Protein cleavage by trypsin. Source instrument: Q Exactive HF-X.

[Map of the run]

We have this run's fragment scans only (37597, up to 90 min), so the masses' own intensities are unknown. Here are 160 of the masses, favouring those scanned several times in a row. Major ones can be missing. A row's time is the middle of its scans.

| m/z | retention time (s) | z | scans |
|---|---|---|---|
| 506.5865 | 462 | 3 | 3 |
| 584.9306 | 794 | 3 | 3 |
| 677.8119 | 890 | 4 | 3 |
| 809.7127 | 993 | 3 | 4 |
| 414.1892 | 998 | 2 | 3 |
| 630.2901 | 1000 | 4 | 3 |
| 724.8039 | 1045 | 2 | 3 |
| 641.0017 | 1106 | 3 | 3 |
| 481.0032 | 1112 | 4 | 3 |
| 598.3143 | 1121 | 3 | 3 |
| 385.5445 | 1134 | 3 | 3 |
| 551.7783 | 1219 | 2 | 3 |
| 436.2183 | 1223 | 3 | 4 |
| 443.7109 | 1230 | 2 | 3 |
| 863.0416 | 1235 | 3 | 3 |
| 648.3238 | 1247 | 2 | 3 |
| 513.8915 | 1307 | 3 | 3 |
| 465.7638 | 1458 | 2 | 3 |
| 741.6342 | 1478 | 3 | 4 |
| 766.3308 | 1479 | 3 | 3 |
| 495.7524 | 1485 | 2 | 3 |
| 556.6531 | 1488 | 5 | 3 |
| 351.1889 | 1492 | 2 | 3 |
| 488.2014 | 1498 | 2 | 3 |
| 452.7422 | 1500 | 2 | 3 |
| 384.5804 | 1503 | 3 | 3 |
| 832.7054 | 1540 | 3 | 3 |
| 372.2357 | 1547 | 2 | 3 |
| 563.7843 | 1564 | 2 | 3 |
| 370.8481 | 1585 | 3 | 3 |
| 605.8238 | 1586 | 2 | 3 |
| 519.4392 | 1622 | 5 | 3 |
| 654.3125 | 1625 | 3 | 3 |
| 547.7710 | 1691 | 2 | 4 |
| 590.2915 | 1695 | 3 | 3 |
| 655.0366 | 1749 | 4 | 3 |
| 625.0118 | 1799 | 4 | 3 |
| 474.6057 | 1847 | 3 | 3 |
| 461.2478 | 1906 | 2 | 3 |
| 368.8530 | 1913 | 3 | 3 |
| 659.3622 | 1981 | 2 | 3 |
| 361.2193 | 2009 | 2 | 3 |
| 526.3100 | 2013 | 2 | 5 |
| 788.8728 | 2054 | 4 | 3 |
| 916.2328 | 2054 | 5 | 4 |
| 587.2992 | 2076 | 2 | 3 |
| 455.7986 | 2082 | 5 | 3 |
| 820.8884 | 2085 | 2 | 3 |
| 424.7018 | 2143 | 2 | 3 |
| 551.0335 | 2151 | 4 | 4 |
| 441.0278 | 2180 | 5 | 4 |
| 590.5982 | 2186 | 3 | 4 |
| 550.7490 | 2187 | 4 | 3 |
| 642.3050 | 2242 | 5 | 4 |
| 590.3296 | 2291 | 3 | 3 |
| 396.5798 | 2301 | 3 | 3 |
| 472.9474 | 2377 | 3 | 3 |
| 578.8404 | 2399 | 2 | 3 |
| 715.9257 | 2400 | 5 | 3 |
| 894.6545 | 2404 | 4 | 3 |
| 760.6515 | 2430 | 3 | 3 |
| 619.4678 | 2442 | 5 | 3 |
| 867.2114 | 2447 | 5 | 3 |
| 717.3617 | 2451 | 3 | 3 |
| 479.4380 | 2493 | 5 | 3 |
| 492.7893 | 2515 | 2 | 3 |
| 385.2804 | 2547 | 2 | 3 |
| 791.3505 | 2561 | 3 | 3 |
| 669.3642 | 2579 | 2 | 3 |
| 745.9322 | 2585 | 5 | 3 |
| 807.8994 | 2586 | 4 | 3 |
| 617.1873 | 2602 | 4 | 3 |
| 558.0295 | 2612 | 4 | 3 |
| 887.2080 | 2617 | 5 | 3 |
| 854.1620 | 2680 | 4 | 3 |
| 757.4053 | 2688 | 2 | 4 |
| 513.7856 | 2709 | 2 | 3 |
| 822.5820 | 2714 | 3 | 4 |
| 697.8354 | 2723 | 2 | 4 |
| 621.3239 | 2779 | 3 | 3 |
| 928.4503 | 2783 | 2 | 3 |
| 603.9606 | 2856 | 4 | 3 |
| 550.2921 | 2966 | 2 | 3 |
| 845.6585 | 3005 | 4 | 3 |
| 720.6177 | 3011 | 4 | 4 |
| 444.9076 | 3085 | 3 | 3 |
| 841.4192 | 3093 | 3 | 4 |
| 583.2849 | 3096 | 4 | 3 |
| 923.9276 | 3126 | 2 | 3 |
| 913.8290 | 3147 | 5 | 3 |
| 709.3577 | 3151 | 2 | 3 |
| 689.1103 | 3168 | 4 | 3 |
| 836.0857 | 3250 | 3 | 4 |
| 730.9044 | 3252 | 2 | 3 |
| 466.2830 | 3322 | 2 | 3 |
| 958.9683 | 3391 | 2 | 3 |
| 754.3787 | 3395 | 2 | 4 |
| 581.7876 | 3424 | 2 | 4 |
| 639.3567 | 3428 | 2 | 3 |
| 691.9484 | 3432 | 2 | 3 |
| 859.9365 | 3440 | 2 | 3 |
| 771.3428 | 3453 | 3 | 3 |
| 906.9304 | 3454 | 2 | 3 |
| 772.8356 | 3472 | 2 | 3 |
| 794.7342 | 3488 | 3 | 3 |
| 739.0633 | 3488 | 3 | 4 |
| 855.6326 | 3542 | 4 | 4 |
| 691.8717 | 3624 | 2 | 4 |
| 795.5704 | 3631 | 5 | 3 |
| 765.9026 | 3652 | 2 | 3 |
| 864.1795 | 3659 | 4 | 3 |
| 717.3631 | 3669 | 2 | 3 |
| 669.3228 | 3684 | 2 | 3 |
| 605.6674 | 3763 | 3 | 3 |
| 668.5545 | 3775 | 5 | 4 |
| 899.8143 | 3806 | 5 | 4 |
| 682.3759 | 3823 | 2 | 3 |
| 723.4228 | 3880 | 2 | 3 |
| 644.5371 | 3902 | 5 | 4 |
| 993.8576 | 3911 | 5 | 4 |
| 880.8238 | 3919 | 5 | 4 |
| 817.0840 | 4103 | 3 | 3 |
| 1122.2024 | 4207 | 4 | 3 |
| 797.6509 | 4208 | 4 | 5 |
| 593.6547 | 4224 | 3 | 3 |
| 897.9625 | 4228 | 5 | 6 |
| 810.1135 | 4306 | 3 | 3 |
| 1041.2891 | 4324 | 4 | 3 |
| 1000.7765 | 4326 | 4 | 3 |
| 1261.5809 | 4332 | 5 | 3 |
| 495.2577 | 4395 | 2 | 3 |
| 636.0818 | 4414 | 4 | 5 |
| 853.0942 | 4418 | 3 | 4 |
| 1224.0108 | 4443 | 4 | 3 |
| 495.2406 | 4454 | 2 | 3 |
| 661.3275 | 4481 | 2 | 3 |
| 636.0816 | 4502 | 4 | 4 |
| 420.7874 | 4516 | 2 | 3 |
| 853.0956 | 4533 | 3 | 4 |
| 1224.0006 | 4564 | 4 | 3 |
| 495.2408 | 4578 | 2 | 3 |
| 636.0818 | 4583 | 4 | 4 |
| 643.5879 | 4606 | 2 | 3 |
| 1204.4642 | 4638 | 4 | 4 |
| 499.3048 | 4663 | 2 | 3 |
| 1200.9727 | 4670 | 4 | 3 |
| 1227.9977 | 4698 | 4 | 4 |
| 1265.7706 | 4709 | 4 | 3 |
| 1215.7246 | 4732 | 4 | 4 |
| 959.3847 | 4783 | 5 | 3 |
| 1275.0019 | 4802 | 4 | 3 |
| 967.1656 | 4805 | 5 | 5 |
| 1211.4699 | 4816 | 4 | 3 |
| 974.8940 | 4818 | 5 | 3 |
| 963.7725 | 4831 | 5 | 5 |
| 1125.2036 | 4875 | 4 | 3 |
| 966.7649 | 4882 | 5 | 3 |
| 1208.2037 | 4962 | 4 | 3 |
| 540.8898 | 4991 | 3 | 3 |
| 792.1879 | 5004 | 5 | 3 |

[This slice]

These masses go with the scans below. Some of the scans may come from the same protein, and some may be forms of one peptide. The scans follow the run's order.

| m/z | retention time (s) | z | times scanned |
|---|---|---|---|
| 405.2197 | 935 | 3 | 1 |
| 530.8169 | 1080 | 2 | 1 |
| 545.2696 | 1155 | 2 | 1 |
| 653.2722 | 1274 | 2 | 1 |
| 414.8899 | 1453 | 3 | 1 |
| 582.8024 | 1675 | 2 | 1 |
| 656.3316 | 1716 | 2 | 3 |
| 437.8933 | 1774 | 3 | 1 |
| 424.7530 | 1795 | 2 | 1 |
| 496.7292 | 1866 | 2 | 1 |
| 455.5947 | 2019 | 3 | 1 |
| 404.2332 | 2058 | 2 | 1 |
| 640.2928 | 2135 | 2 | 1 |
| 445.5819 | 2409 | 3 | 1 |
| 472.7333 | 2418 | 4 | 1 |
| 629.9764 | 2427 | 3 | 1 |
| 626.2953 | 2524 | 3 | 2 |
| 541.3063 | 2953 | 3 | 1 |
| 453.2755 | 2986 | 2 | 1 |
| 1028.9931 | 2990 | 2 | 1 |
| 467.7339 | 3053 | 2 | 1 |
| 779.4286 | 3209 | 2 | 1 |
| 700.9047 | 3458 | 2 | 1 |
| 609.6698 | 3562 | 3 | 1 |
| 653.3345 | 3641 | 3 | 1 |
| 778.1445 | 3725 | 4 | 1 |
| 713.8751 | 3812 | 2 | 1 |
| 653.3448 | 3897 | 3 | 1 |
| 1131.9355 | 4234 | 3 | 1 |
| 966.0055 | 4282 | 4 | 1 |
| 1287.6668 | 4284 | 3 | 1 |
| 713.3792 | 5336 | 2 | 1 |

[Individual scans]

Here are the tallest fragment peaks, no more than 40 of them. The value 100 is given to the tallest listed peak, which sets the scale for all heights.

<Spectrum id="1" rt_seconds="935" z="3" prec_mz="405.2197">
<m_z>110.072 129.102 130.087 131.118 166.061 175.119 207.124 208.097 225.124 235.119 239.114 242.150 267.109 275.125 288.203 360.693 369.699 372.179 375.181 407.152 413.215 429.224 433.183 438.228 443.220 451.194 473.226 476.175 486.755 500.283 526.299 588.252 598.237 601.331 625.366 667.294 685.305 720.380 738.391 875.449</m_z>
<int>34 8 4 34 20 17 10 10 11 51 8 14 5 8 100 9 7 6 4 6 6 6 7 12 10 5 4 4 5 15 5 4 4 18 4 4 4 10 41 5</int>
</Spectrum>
Peak annotations: [(288.203, "y2"), (235.119, "int. PH"), (738.391, "y6"), (110.072, "immonium H"), (601.331, "y5"), (175.119, "y1"), (500.283, "y4"), (242.150, "b2"), (438.228, "y7++"), (225.124, "b2-NH3"), (207.124, "int. PH-CO"), (720.380, "y6-H2O"), (360.693, "y6-H2O++"), (239.114, "int. HT"), (275.125, "int. HH"), (369.699, "y6++"), (429.224, "y7-H2O++"), (372.179, "int. PHH"), (486.755, "y8++"), (875.449, "y7"), (451.194, "int. HTPD"), (685.305, "int. PHHTPD"), (473.226, "int. PHHT")]
First choice: IQPHHTPDLR
Est. probability: 0.99

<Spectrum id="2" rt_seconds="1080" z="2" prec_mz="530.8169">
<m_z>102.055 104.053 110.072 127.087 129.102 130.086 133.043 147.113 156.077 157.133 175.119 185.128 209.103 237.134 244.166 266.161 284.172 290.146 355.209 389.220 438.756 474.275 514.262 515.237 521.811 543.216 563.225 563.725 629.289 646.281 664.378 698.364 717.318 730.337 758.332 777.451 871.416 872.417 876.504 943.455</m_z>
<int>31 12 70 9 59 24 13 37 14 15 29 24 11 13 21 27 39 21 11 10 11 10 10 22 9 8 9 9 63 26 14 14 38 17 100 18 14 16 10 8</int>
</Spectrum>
Peak annotations: [(110.072, "immonium H"), (129.102, "y1-H2O"), (284.172, "y2"), (147.113, "y1"), (266.161, "y2-H2O"), (130.086, "y1-NH3"), (185.128, "b2"), (157.133, "a2"), (664.378, "b6"), (438.756, "y7++"), (474.275, "y8++"), (389.220, "y6++"), (876.504, "y7"), (521.811, "precursor-H2O++")]
First choice: LAVSH(cam)VIHK
Est. probability: 0.70
Other contenders: something else (confidence 0.30)

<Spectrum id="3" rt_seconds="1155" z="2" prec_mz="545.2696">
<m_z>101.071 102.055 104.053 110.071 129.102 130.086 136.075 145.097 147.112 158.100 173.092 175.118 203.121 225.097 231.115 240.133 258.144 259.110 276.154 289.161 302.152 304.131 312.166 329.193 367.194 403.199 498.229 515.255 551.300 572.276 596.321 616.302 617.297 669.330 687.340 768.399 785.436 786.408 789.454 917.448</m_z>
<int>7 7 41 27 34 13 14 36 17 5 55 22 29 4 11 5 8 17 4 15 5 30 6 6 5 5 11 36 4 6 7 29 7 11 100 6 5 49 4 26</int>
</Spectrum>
Peak annotations: [(687.340, "y6"), (173.092, "b2"), (786.408, "y7"), (104.053, "immonium M"), (515.255, "y4"), (145.097, "a2"), (304.131, "b3"), (203.121, "int. MV-CO"), (616.302, "y5"), (917.448, "y8"), (175.118, "y1"), (289.161, "y2"), (498.229, "y4-NH3"), (231.115, "int. MV"), (669.330, "y6-H2O"), (102.055, "immonium E"), (768.399, "y7-H2O"), (403.199, "b4"), (302.152, "int. AMV")]
First choice: TAMVATPENR
Est. probability: 0.99

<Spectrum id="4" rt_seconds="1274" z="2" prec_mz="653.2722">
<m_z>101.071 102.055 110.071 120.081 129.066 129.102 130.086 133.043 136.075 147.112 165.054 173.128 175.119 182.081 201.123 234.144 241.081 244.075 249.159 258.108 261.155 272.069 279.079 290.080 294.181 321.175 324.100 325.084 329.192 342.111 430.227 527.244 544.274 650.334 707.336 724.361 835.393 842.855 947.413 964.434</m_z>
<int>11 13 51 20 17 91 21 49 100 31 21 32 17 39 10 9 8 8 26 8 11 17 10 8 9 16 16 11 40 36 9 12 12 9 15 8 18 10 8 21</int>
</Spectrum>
Peak annotations: [(136.075, "immonium Y"), (133.043, "immonium C(cam)"), (182.081, "y1"), (342.111, "y2"), (964.434, "b8"), (835.393, "b7"), (324.100, "y2-H2O"), (707.336, "b6"), (102.055, "immonium E"), (527.244, "b5-NH3"), (544.274, "b5"), (101.071, "immonium Q"), (430.227, "b4"), (947.413, "b8-NH3")]
First choice: KSVDNYQEC(cam)Y
Est. probability: 0.99

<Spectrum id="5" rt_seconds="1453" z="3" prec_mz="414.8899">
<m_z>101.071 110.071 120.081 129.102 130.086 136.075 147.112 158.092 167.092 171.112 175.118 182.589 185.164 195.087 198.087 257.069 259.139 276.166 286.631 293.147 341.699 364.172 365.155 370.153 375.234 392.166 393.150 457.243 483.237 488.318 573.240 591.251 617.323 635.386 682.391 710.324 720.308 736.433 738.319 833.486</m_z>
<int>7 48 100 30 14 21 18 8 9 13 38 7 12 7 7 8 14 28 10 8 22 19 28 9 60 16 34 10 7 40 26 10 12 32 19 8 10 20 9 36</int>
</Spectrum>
Peak annotations: [(120.081, "immonium F"), (375.234, "y3"), (110.071, "immonium H"), (488.318, "y4"), (175.118, "y1"), (833.486, "y7"), (393.150, "b4-NH3"), (635.386, "y5"), (276.166, "y2"), (736.433, "y6"), (392.166, "b4-H2O"), (259.139, "y2-NH3"), (591.251, "b6-NH3"), (738.319, "b7-NH3"), (167.092, "int. GH-CO"), (158.092, "y1-NH3"), (195.087, "int. GH"), (483.237, "int. HPTF"), (101.071, "a1"), (198.087, "b2-H2O")]
First choice: QSGHPTFLVTR
Est. probability: 0.99

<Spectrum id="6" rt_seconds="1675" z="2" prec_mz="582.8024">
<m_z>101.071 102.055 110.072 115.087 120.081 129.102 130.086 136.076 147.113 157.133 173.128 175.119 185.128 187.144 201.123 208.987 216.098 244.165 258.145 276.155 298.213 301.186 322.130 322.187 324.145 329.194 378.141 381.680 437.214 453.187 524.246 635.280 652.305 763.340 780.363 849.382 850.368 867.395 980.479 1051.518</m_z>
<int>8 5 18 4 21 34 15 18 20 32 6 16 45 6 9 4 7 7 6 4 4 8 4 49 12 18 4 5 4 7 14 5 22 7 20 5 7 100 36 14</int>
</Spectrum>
Peak annotations: [(867.395, "y7"), (322.187, "y2"), (185.128, "b2"), (980.479, "y8"), (157.133, "a2"), (652.305, "y5"), (120.081, "immonium F"), (780.363, "y6"), (175.119, "y1"), (524.246, "y4"), (1051.518, "y9"), (201.123, "int. IS"), (101.071, "immonium Q"), (216.098, "int. SQ"), (850.368, "y7-NH3"), (763.340, "y6-NH3"), (173.128, "int. IS-CO"), (381.680, "y6-H2O++"), (849.382, "y7-H2O"), (635.280, "y5-NH3"), (298.213, "b3"), (437.214, "y3")]
First choice: LAISQQSDFR
Est. probability: 0.99

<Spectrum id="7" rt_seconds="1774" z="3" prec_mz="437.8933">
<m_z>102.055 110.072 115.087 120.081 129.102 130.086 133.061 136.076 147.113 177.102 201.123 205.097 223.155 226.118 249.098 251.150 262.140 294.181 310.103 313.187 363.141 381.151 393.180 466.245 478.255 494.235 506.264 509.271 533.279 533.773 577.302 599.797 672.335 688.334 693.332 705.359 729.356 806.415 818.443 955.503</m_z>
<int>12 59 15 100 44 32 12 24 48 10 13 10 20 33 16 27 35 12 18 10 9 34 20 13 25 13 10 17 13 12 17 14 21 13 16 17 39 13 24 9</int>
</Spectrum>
Peak annotations: [(110.072, "immonium H"), (147.113, "y1"), (129.102, "y1-H2O"), (262.140, "y2"), (381.151, "int. DQH"), (130.086, "y1-NH3"), (251.150, "int. HI"), (478.255, "y8++"), (818.443, "y7"), (223.155, "int. HI-CO"), (393.180, "y3"), (705.359, "y6"), (577.302, "y5"), (599.797, "y10++"), (494.235, "b4"), (806.415, "b7"), (688.334, "y6-NH3"), (201.123, "a2"), (533.279, "y9-H2O++"), (533.773, "y9-NH3++"), (313.187, "int. IQA"), (506.264, "y4"), (955.503, "y8")]
First choice: IDQHIQALMDK
Est. probability: 0.99

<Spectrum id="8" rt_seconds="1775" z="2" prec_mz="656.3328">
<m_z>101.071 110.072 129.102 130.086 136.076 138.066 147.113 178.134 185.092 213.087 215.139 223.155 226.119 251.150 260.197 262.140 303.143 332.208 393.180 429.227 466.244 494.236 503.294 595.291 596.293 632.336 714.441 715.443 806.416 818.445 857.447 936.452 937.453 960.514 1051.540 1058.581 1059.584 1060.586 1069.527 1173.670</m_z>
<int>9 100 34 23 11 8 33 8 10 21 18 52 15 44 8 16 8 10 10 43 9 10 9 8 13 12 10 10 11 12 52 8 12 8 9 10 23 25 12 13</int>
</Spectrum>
The same neutral mass as scan 7, in a different charge state and at about the same time. Recurring here: that scan's b4, b7, y1, y2, y3 and y7.
Peak annotations: [(110.072, "immonium H"), (129.102, "y1-H2O"), (147.113, "y1"), (130.086, "y1-NH3"), (262.140, "y2"), (818.445, "y7"), (806.416, "b7"), (494.236, "b4"), (393.180, "y3"), (101.071, "immonium Q"), (466.244, "a4")]
First choice: IDQHIQALMDK
Est. probability: 0.90

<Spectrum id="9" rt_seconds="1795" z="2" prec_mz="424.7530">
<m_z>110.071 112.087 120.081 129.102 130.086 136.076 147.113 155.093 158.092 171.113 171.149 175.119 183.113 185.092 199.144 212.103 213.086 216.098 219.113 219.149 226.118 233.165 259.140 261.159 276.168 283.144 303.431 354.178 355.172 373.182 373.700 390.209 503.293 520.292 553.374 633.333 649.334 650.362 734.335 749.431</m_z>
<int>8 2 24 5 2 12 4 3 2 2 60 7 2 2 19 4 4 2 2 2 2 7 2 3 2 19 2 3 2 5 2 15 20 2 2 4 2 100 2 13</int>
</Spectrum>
Peak annotations: [(650.362, "y5"), (171.149, "a2"), (120.081, "immonium F"), (503.293, "y4"), (199.144, "b2"), (390.209, "y3"), (749.431, "y6"), (233.165, "int. FL-CO"), (175.119, "y1"), (373.182, "y3-NH3"), (633.333, "y5-NH3"), (261.159, "int. FL"), (158.092, "y1-NH3"), (259.140, "y2-NH3"), (276.168, "y2"), (216.098, "int. NT"), (112.087, "immonium R-NH3")]
First choice: VVFLNTR
Est. probability: 0.99

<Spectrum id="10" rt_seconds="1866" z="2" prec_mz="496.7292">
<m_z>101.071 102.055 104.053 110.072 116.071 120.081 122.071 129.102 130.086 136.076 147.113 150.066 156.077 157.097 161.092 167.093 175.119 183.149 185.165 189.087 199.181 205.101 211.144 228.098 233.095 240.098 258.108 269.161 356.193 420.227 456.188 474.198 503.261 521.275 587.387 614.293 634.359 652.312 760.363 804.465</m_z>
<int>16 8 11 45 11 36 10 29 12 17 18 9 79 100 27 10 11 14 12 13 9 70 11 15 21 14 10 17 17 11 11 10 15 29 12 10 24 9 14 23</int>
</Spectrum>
Peak annotations: [(156.077, "y1"), (205.101, "a2"), (110.072, "immonium H"), (120.081, "immonium F"), (233.095, "b2"), (269.161, "y2"), (356.193, "y3"), (101.071, "immonium Q"), (503.261, "y4"), (760.363, "y6"), (104.053, "immonium M"), (614.293, "y5-NH3"), (102.055, "immonium E")]
First choice: TMEQFSIH
Est. probability: 0.99

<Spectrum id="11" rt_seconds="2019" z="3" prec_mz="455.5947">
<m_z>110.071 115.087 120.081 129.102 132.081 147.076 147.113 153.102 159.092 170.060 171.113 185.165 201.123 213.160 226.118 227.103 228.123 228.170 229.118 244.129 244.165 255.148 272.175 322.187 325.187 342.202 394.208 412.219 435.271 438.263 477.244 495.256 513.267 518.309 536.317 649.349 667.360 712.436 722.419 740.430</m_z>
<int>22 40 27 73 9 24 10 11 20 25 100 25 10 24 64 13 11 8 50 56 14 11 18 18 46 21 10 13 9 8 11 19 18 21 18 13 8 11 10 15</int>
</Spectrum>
Peak annotations: [(129.102, "y1-H2O"), (110.071, "immonium H"), (159.092, "immonium W"), (272.175, "a2"), (244.165, "y2"), (147.113, "y1")]
First choice: WILTAAHTINPK
Est. probability: 0.60
Other contenders: something else (confidence 0.40)

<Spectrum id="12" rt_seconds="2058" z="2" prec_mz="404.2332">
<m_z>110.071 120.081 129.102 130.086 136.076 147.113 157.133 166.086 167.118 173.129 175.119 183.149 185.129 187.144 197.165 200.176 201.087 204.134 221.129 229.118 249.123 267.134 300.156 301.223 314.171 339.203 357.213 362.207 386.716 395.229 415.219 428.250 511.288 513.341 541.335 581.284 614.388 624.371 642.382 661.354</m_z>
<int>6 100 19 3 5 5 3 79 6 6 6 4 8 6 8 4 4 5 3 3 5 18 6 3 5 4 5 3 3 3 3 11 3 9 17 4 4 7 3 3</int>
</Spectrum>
Peak annotations: [(120.081, "immonium F"), (166.086, "y1"), (267.134, "y2"), (541.335, "b5"), (428.250, "b4"), (513.341, "a5"), (185.129, "int. AL"), (624.371, "b6-H2O"), (300.156, "int. VEA"), (357.213, "b3"), (249.123, "y2-H2O"), (314.171, "int. EAL"), (200.176, "a2"), (614.388, "a6"), (201.087, "int. EA"), (339.203, "b3-H2O"), (362.207, "y3-H2O"), (157.133, "int. AL-CO"), (642.382, "b6"), (395.229, "precursor-H2O++"), (415.219, "int. EALT"), (661.354, "y6-H2O"), (229.118, "int. VE")]
First choice: KVEALTF
Est. probability: 0.95

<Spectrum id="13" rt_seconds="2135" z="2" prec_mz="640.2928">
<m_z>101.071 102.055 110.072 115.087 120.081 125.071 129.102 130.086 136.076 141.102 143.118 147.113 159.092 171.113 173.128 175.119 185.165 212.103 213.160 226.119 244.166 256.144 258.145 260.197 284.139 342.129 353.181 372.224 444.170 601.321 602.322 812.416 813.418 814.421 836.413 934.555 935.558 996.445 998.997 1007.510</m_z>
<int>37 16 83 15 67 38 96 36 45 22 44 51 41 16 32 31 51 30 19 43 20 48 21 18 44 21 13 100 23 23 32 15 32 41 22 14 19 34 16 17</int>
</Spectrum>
Peak annotations: [(372.224, "y3"), (129.102, "y1-H2O"), (120.081, "immonium F"), (147.113, "y1"), (256.144, "a2"), (284.139, "b2"), (159.092, "immonium W"), (101.071, "immonium Q"), (130.086, "y1-NH3"), (996.445, "y8"), (444.170, "b3"), (836.413, "y7"), (258.145, "y2-NH3")]
First choice: PWC(cam)FTTDPQK
Est. probability: 0.70
Other contenders: something else (confidence 0.30)

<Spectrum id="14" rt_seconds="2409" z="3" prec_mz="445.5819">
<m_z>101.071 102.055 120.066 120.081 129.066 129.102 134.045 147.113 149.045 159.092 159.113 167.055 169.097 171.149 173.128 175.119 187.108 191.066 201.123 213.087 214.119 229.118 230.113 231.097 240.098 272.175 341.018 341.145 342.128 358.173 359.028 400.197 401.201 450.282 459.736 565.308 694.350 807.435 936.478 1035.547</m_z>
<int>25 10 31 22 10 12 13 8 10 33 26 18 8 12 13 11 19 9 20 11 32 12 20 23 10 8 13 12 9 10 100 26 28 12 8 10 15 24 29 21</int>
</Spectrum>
Peak annotations: [(936.478, "y7"), (807.435, "y6"), (120.081, "immonium F"), (1035.547, "y8"), (201.123, "b2"), (694.350, "y5"), (173.128, "a2"), (450.282, "y3"), (175.119, "y1"), (102.055, "immonium E"), (565.308, "y4"), (459.736, "y7-H2O++")]
First choice: ISVVELEDFKR
Est. probability: 0.99

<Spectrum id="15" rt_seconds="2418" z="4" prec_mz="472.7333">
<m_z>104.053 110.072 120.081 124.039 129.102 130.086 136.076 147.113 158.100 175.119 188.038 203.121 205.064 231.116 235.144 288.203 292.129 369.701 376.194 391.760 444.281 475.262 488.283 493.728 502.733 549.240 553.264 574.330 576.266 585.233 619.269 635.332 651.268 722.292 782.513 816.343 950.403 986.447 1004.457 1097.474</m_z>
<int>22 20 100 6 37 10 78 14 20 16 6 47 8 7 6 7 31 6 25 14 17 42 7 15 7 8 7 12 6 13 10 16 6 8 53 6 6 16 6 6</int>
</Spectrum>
Peak annotations: [(120.081, "immonium F"), (136.076, "immonium Y"), (475.262, "y4"), (376.194, "y3"), (110.072, "immonium H"), (986.447, "b9-H2O"), (175.119, "y1"), (493.728, "b9-H2O++"), (574.330, "y5"), (502.733, "b9++"), (576.266, "b10++"), (816.343, "b7-H2O"), (1004.457, "b9")]
First choice: EPAHHDFLGFYVVNSR
Est. probability: 0.90
Apparently also in the isolation window: LGM(ox)FDLHYC(cam)DK, charge 3, m/z 472.21; its peaks: y1 147.113, y4 585.233, y5 722.292, y7 950.403, y8 1097.474

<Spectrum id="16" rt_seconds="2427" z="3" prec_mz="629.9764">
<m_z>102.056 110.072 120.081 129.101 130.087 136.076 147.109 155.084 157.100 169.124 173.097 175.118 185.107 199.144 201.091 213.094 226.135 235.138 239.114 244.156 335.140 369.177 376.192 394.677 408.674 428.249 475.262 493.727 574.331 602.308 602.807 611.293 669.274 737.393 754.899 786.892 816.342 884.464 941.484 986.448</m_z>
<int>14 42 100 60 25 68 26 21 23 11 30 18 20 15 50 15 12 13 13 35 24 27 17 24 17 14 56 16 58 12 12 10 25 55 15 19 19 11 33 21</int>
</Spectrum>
Same neutral mass as scan 15, in a different charge state and at about the same time. The peaks in common include scan 15's y1, y3, y4 and y5.
Peak annotations: [(120.081, "immonium F"), (136.076, "immonium Y"), (574.331, "y5"), (475.262, "y4"), (737.393, "y6"), (110.072, "immonium H"), (941.484, "y8"), (669.274, "b6-H2O"), (335.140, "b6-H2O++"), (986.448, "b9-H2O"), (786.892, "y13-H2O++"), (816.342, "b7-H2O"), (175.118, "y1"), (408.674, "b7-H2O++"), (376.192, "y3"), (493.727, "b9-H2O++"), (199.144, "int. VV"), (102.056, "a1"), (884.464, "y7")]
First choice: EPAHHDFLGFYVVNSR
Est. probability: 0.90

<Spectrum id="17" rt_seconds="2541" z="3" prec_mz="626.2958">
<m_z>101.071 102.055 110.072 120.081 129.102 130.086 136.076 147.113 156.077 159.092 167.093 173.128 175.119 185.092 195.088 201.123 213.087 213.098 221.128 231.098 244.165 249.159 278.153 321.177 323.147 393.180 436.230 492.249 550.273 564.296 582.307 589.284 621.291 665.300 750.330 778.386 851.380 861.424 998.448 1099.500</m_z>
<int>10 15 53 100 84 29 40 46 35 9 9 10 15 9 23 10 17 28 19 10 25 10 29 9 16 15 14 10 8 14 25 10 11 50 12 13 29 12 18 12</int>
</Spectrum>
Peak annotations: [(120.081, "immonium F"), (129.102, "y1-H2O"), (110.072, "immonium H"), (665.300, "b7"), (147.113, "y1"), (851.380, "y7"), (130.086, "y1-NH3"), (278.153, "y2"), (195.088, "b2"), (998.448, "y8"), (213.087, "int. TE-H2O"), (323.147, "b4"), (393.180, "y3"), (102.055, "immonium E"), (436.230, "b5"), (778.386, "b8"), (750.330, "y6"), (1099.500, "y9"), (861.424, "b9-H2O"), (621.291, "y5"), (492.249, "y4"), (231.098, "int. TE"), (167.093, "a2"), (550.273, "b6")]
First choice: GHGAINDLTFTEEVDMK
Est. probability: 0.99

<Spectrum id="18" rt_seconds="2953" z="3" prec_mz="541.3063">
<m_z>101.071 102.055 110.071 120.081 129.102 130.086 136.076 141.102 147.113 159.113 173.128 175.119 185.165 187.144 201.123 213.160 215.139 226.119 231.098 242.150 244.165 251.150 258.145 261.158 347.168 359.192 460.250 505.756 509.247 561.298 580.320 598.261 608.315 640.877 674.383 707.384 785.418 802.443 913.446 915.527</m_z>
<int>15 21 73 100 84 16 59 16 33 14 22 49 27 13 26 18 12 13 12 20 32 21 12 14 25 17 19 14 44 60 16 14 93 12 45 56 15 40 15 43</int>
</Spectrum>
Peak annotations: [(608.315, "b6"), (110.071, "immonium H"), (561.298, "y5"), (707.384, "b7"), (175.119, "y1"), (674.383, "y6"), (509.247, "b5"), (915.527, "y8"), (802.443, "y7"), (185.165, "int. VL-CO"), (201.123, "int. LS"), (347.168, "y3"), (173.128, "int. LS-CO"), (251.150, "b2"), (242.150, "int. LQ"), (460.250, "y4"), (213.160, "int. VL"), (580.320, "a6"), (101.071, "immonium Q"), (785.418, "y7-NH3"), (187.144, "int. LT-CO"), (258.145, "int. LSG"), (215.139, "int. LT")]
First choice: HLSGNVVLQLTLGDR
Est. probability: 0.99

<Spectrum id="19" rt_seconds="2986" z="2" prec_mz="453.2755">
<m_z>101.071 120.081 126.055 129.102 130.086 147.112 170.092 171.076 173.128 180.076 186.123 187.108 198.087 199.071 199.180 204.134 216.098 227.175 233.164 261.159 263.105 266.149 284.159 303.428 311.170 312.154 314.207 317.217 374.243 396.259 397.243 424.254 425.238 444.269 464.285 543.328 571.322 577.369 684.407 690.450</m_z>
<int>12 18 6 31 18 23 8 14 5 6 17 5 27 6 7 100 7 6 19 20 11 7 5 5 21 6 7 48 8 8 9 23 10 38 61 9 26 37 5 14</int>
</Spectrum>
Peak annotations: [(204.134, "y2"), (464.285, "y4"), (317.217, "y3"), (444.269, "precursor-H2O++"), (577.369, "y5"), (129.102, "y1-H2O"), (198.087, "b2-H2O"), (571.322, "b5-H2O"), (147.112, "y1"), (424.254, "b4-H2O"), (311.170, "b3-H2O"), (261.159, "int. IF"), (233.164, "int. IF-CO"), (120.081, "immonium F"), (130.086, "y1-NH3"), (186.123, "y2-H2O"), (690.450, "y6"), (101.071, "a1"), (425.238, "b4-NH3"), (374.243, "int. IIF"), (199.180, "int. II-CO"), (314.207, "int. SII"), (216.098, "b2"), (227.175, "int. II"), (199.071, "b2-NH3"), (312.154, "b3-NH3"), (187.108, "y2-NH3"), (684.407, "b6-H2O")]
First choice: QSIIFLGK
Est. probability: 0.98

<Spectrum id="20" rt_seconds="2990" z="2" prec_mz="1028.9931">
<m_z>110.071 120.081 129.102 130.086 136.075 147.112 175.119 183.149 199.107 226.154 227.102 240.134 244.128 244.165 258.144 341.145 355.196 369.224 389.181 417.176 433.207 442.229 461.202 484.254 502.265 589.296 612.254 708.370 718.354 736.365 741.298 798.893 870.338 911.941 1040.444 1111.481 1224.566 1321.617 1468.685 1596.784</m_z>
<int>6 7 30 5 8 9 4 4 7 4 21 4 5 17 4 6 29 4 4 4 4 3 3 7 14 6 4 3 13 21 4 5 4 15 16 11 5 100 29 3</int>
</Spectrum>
Peak annotations: [(1321.617, "y11"), (355.196, "int. PEK"), (1468.685, "y12"), (227.102, "int. PE"), (736.365, "b6"), (1040.444, "y8"), (911.941, "y15++"), (502.265, "int. PEKF"), (718.354, "b6-H2O"), (1111.481, "y9"), (136.075, "immonium Y"), (120.081, "immonium F"), (199.107, "int. PE-CO"), (589.296, "b5"), (798.893, "y13++"), (1224.566, "y10"), (612.254, "y4"), (258.144, "int. EK"), (741.298, "y5"), (175.119, "y1"), (433.207, "a4"), (240.134, "int. EK-H2O"), (870.338, "y6"), (708.370, "a6"), (461.202, "b4"), (442.229, "int. SPEK"), (1596.784, "y13")]
First choice: FSPEKFPLAGLEENYC(cam)R
Est. probability: 0.99

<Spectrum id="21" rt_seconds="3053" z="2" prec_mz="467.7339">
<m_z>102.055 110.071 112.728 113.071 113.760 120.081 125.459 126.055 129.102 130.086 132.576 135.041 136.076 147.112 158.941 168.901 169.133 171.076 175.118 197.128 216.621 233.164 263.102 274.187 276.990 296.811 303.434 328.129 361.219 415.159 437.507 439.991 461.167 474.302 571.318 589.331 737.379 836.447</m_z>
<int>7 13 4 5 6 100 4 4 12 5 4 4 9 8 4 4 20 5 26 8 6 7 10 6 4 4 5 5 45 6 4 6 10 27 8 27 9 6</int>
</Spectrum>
Peak annotations: [(120.081, "immonium F"), (361.219, "y3"), (474.302, "y4"), (589.331, "y5"), (175.118, "y1"), (461.167, "b4"), (263.102, "int. FD"), (571.318, "y5-H2O"), (274.187, "y2"), (171.076, "a2"), (328.129, "b3-H2O")]
First choice: (pyro)-QSFDLSVR
Est. probability: 0.98

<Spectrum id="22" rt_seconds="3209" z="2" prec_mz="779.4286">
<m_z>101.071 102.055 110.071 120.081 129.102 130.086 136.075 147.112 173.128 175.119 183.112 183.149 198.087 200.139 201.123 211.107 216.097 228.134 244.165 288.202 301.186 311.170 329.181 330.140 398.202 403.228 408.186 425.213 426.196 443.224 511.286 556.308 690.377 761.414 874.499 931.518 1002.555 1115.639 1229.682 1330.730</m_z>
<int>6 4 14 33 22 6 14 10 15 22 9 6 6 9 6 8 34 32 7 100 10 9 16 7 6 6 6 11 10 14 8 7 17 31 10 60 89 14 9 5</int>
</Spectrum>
Peak annotations: [(288.202, "y2"), (1002.555, "y10"), (931.518, "y9"), (216.097, "int. NT"), (228.134, "b2"), (761.414, "y7"), (175.119, "y1"), (690.377, "y6"), (329.181, "b3"), (173.128, "int. TV-CO"), (1115.639, "y11"), (443.224, "b4"), (425.213, "b4-H2O"), (874.499, "y8"), (426.196, "b4-NH3"), (301.186, "a3"), (200.139, "a2"), (1229.682, "y12"), (311.170, "b3-H2O"), (183.112, "int. TV-H2O"), (211.107, "b2-NH3"), (556.308, "b5"), (330.140, "int. NTN"), (403.228, "y3"), (201.123, "int. TV"), (198.087, "int. NT-H2O"), (1330.730, "y13")]
First choice: LNTNIAGLASTVDIR
Est. probability: 0.99

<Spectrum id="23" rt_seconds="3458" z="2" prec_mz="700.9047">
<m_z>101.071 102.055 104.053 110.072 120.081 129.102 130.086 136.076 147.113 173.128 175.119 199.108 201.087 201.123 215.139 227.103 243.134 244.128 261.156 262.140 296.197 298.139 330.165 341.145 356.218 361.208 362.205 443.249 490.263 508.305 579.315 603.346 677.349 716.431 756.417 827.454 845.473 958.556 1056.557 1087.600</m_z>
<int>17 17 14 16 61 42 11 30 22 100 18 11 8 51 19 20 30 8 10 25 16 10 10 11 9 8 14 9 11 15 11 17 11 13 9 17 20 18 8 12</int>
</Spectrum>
Peak annotations: [(173.128, "a2"), (201.123, "b2"), (129.102, "y1-H2O"), (243.134, "int. LE"), (147.113, "y1"), (845.473, "y7"), (215.139, "int. LE-CO"), (958.556, "y8"), (102.055, "immonium E"), (603.346, "y5"), (101.071, "immonium Q"), (296.197, "b3-H2O"), (362.205, "y3"), (716.431, "y6"), (1087.600, "y9"), (130.086, "y1-NH3"), (490.263, "y4"), (261.156, "y2"), (330.165, "int. SLE"), (356.218, "int. LEI"), (443.249, "b4"), (244.128, "y2-NH3")]
First choice: LSLEIEILQTNK
Est. probability: 0.99

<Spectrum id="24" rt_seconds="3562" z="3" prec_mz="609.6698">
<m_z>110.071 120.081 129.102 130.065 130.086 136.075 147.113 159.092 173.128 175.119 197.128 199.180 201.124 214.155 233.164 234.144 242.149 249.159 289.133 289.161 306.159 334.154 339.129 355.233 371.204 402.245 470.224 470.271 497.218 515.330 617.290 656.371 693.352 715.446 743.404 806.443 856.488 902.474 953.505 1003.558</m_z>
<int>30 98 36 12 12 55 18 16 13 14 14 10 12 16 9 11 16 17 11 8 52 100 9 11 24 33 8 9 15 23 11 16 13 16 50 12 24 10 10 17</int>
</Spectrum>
Peak annotations: [(120.081, "immonium F"), (743.404, "y7"), (129.102, "y1-H2O"), (110.071, "immonium H"), (371.204, "y3"), (856.488, "y8"), (147.113, "y1"), (1003.558, "y9"), (656.371, "y6"), (214.155, "a2"), (242.149, "b2"), (173.128, "int. SL-CO"), (693.352, "b7-H2O"), (201.124, "int. SL"), (806.443, "b8-H2O"), (130.086, "y1-NH3"), (355.233, "b3"), (234.144, "y2"), (617.290, "int. PDGSLF"), (953.505, "b9-H2O"), (470.271, "y4"), (470.224, "int. PDGSL")]
First choice: QLLPDGSLFISSVVHSK
Est. probability: 0.99

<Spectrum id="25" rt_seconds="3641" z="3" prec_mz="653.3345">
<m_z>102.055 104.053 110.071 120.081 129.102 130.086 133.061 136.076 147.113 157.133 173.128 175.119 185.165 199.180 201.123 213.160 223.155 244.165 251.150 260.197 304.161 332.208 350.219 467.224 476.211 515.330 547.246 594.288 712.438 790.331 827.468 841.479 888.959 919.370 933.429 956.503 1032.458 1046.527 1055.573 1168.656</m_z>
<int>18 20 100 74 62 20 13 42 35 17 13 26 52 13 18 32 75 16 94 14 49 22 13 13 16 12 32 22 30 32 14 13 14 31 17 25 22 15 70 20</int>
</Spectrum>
Peak annotations: [(185.165, "a2"), (304.161, "y2"), (213.160, "b2"), (547.246, "y5"), (790.331, "y7"), (919.370, "y8"), (175.119, "y1"), (1032.458, "y9"), (1168.656, "b11"), (104.053, "immonium M"), (102.055, "immonium E"), (476.211, "y4"), (827.468, "b8")]
First choice: IVTPLTAMVIENEAGDER
Est. probability: 0.99

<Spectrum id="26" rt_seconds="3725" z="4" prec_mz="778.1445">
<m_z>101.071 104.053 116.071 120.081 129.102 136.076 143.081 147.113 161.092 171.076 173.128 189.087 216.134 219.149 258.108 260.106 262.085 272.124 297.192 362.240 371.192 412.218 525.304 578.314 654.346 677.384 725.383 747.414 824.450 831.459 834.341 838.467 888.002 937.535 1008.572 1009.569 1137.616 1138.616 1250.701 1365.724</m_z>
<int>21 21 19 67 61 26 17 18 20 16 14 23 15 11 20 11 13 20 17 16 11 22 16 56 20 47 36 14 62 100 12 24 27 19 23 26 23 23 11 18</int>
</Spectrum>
Peak annotations: [(831.459, "y15++"), (120.081, "immonium F"), (824.450, "y7"), (129.102, "y1-H2O"), (578.314, "y5"), (677.384, "y6"), (888.002, "y16++"), (1009.569, "y9 iso1"), (1138.616, "y20++"), (1137.616, "y10"), (1008.572, "y9"), (189.087, "b2"), (412.218, "int. PAKD"), (101.071, "immonium Q"), (104.053, "immonium M"), (272.124, "b3-H2O"), (654.346, "int. PAKDIE"), (258.108, "int. QE"), (161.092, "a2"), (937.535, "y8"), (147.113, "y1"), (1365.724, "y12"), (297.192, "int. PAK"), (171.076, "b2-H2O"), (525.304, "int. PAKDI"), (362.240, "y3"), (216.134, "int. SK"), (747.414, "y13++"), (262.085, "int. TC(cam)"), (834.341, "b7"), (371.192, "int. QEL"), (1250.701, "y11"), (260.106, "int. QM")]
First choice: STTC(cam)QQQMQELLPAKDIEALFVSESKK
Est. probability: 0.99

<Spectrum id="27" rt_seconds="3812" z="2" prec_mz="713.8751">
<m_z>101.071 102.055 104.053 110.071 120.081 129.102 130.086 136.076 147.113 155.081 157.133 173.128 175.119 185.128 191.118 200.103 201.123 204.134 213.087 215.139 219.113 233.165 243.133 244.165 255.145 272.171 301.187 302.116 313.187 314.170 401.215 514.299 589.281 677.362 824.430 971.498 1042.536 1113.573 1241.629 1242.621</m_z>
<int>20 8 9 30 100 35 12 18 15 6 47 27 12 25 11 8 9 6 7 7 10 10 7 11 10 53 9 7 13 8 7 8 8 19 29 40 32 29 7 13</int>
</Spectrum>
Peak annotations: [(120.081, "immonium F"), (272.171, "y2"), (157.133, "a2"), (971.498, "y7"), (1042.536, "y8"), (1113.573, "y9"), (824.430, "y6"), (185.128, "b2"), (101.071, "immonium Q"), (677.362, "y5"), (136.076, "immonium Y"), (313.187, "b3"), (175.119, "y1"), (191.118, "int. AF-CO"), (219.113, "int. AF"), (255.145, "y2-NH3"), (200.103, "int. QA"), (514.299, "y4"), (102.055, "immonium E"), (401.215, "y3"), (215.139, "int. LE-CO"), (243.133, "int. LE"), (1241.629, "y10")]
First choice: AIQAAFFYLEPR picked at isotope +1
Est. probability: 0.60
Other contenders: AIQ(deam)AAFFYLEPR (confidence 0.30)

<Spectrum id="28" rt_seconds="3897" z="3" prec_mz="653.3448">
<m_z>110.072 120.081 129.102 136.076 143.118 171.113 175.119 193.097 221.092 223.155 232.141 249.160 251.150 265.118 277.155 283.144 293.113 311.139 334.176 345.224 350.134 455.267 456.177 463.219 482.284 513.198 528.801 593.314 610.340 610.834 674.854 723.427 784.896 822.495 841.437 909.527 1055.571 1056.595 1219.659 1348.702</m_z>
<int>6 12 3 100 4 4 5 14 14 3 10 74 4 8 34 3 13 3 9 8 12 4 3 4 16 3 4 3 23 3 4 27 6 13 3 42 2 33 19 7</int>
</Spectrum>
Peak annotations: [(136.076, "immonium Y"), (249.160, "a2"), (909.527, "y8"), (277.155, "b2"), (1056.595, "y9"), (723.427, "y6"), (610.340, "y5"), (1219.659, "y10"), (482.284, "y4"), (193.097, "int. GY-CO"), (221.092, "int. GY"), (822.495, "y7"), (293.113, "int. YE"), (350.134, "int. GYE"), (120.081, "immonium F"), (232.141, "y2"), (334.176, "int. YLG"), (345.224, "y3"), (265.118, "int. YE-CO"), (784.896, "y13++"), (110.072, "immonium H"), (175.119, "y1"), (251.150, "int. HL"), (528.801, "y9++"), (463.219, "int. LGYE"), (674.854, "y11++"), (171.113, "int. LG"), (143.118, "int. LG-CO"), (455.267, "y8++"), (841.437, "y14++"), (283.144, "int. YF-CO"), (593.314, "y5-NH3"), (456.177, "int. YEY"), (513.198, "int. GYEY"), (311.139, "int. YF"), (223.155, "int. HL-CO")]
First choice: LYLGYEYFSVIQHLGR
Est. probability: 0.99

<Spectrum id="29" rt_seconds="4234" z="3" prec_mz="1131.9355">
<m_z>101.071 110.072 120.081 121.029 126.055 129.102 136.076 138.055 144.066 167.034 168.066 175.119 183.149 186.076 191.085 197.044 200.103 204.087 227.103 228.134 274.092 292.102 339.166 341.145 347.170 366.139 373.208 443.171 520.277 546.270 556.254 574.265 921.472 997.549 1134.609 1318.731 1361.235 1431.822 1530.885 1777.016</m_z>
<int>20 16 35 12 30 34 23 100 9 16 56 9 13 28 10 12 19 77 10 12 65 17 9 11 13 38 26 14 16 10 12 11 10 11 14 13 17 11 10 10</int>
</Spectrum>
Peak annotations: [(120.081, "immonium F"), (129.102, "y1-H2O"), (373.208, "y3"), (101.071, "immonium Q"), (1361.235, "y26++"), (520.277, "y4"), (110.072, "immonium H"), (443.171, "b5-H2O"), (1134.609, "y10"), (1318.731, "y12"), (228.134, "int. GGL"), (556.254, "b6-H2O"), (1431.822, "y13"), (574.265, "b6"), (997.549, "y9"), (1777.016, "y16"), (191.085, "a2"), (546.270, "a6"), (1530.885, "y14")]
First choice: SMQGGLVGSDETVALTAFVVIALHHGLAVFPEK
Est. probability: 0.90

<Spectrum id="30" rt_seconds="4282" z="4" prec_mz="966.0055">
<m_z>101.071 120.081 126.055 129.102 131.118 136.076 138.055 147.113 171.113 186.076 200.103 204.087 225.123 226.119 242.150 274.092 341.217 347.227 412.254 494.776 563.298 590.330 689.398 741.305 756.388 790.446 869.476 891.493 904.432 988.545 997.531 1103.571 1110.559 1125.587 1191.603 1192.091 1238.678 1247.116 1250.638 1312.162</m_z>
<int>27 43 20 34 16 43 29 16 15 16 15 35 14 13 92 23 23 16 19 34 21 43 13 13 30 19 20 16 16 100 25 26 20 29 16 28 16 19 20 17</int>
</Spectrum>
Peak annotations: [(988.545, "y9"), (242.150, "b2"), (590.330, "y5"), (120.081, "immonium F"), (136.076, "immonium Y"), (129.102, "y1-H2O"), (494.776, "y9++"), (756.388, "b7"), (1125.587, "b10"), (101.071, "immonium Q"), (1103.571, "y10"), (997.531, "b9"), (341.217, "b3"), (869.476, "b8"), (1250.638, "y11"), (790.446, "y7"), (1247.116, "y21-NH3++"), (412.254, "b4"), (1312.162, "y22++"), (147.113, "y1"), (904.432, "y15++"), (347.227, "y3"), (1238.678, "b11"), (891.493, "y8"), (171.113, "int. VA"), (200.103, "int. QA"), (225.123, "b2-NH3"), (689.398, "y6")]
First choice: LQVASQELQQLLQYVQALHQEYFDPTTVGWTVK
Est. probability: 0.99

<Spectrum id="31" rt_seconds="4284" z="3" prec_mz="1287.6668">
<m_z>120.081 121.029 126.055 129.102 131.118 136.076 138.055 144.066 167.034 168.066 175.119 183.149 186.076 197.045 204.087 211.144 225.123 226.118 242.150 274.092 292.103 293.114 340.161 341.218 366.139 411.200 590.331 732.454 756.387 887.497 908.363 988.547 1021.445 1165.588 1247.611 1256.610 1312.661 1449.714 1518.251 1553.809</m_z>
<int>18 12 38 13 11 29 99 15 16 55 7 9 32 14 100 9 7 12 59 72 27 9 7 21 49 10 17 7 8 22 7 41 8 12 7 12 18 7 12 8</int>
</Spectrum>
Same neutral mass as scan 30, in a different charge state and at about the same time. The peaks in common include that scan's b2, b3, b7, y5 and y9.
Peak annotations: [(242.150, "b2"), (988.547, "y9"), (136.076, "immonium Y"), (341.218, "b3"), (120.081, "immonium F"), (590.331, "y5"), (129.102, "y1-H2O"), (756.387, "b7"), (225.123, "b2-NH3")]
First choice: LQVASQELQQLLQYVQALHQEYFDPTTVGWTVK
Est. probability: 0.60
Other contenders: something else (confidence 0.40)

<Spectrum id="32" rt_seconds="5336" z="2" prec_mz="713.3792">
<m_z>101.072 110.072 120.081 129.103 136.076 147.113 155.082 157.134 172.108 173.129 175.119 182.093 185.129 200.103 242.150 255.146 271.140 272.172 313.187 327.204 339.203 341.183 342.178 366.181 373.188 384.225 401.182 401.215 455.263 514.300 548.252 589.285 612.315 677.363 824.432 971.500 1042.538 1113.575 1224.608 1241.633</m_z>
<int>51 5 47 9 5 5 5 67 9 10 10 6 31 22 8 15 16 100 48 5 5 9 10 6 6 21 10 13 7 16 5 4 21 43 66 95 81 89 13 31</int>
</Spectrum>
Peak annotations: [(272.172, "y2"), (971.500, "y7"), (1113.575, "y9"), (1042.538, "y8"), (157.134, "a2"), (824.432, "y6"), (101.072, "immonium Q"), (313.187, "b3"), (120.081, "immonium F"), (677.363, "y5"), (185.129, "b2"), (1241.633, "y10"), (200.103, "int. QA"), (384.225, "b4"), (612.315, "y10-H2O++"), (514.300, "y4"), (271.140, "int. QAA"), (255.146, "y2-NH3"), (401.215, "y3"), (1224.608, "y10-NH3"), (175.119, "y1"), (172.108, "int. QA-CO"), (242.150, "int. IQ"), (455.263, "b5"), (366.181, "int. AFF"), (136.076, "immonium Y")]
First choice: AIQAAFFYLEPR
Est. probability: 0.99

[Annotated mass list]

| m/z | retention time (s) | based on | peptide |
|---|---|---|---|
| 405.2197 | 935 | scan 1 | IQPHHTPDLR |
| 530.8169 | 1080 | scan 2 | LAVSH(cam)VIHK (uncertain) |
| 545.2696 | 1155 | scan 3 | TAMVATPENR |
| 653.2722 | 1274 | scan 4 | KSVDNYQEC(cam)Y |
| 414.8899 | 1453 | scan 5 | QSGHPTFLVTR |
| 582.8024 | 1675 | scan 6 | LAISQQSDFR |
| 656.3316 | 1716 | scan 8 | IDQHIQALMDK |
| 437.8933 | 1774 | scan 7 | IDQHIQALMDK |
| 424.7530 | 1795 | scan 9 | VVFLNTR |
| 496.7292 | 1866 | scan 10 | TMEQFSIH |
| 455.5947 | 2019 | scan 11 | WILTAAHTINPK (uncertain) |
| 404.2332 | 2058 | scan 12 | KVEALTF |
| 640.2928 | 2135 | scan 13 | PWC(cam)FTTDPQK (uncertain) |
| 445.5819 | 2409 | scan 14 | ISVVELEDFKR |
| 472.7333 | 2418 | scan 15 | EPAHHDFLGFYVVNSR |
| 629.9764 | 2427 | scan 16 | EPAHHDFLGFYVVNSR |
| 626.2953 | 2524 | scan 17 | GHGAINDLTFTEEVDMK |
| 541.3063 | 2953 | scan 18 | HLSGNVVLQLTLGDR |
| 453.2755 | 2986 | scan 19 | QSIIFLGK |
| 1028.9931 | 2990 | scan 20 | FSPEKFPLAGLEENYC(cam)R |
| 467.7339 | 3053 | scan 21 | (pyro)-QSFDLSVR |
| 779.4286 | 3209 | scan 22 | LNTNIAGLASTVDIR |
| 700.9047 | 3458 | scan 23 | LSLEIEILQTNK |
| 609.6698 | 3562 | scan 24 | QLLPDGSLFISSVVHSK |
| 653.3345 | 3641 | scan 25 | IVTPLTAMVIENEAGDER |
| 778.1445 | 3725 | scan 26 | STTC(cam)QQQMQELLPAKDIEALFVSESKK |
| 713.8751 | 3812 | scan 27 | AIQAAFFYLEPR picked at isotope +1 (uncertain) |
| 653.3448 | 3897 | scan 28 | LYLGYEYFSVIQHLGR |
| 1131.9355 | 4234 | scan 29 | SMQGGLVGSDETVALTAFVVIALHHGLAVFPEK |
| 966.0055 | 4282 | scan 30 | LQVASQELQQLLQYVQALHQEYFDPTTVGWTVK |
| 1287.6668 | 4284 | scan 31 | LQVASQELQQLLQYVQALHQEYFDPTTVGWTVK (uncertain) |
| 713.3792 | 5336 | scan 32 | AIQAAFFYLEPR |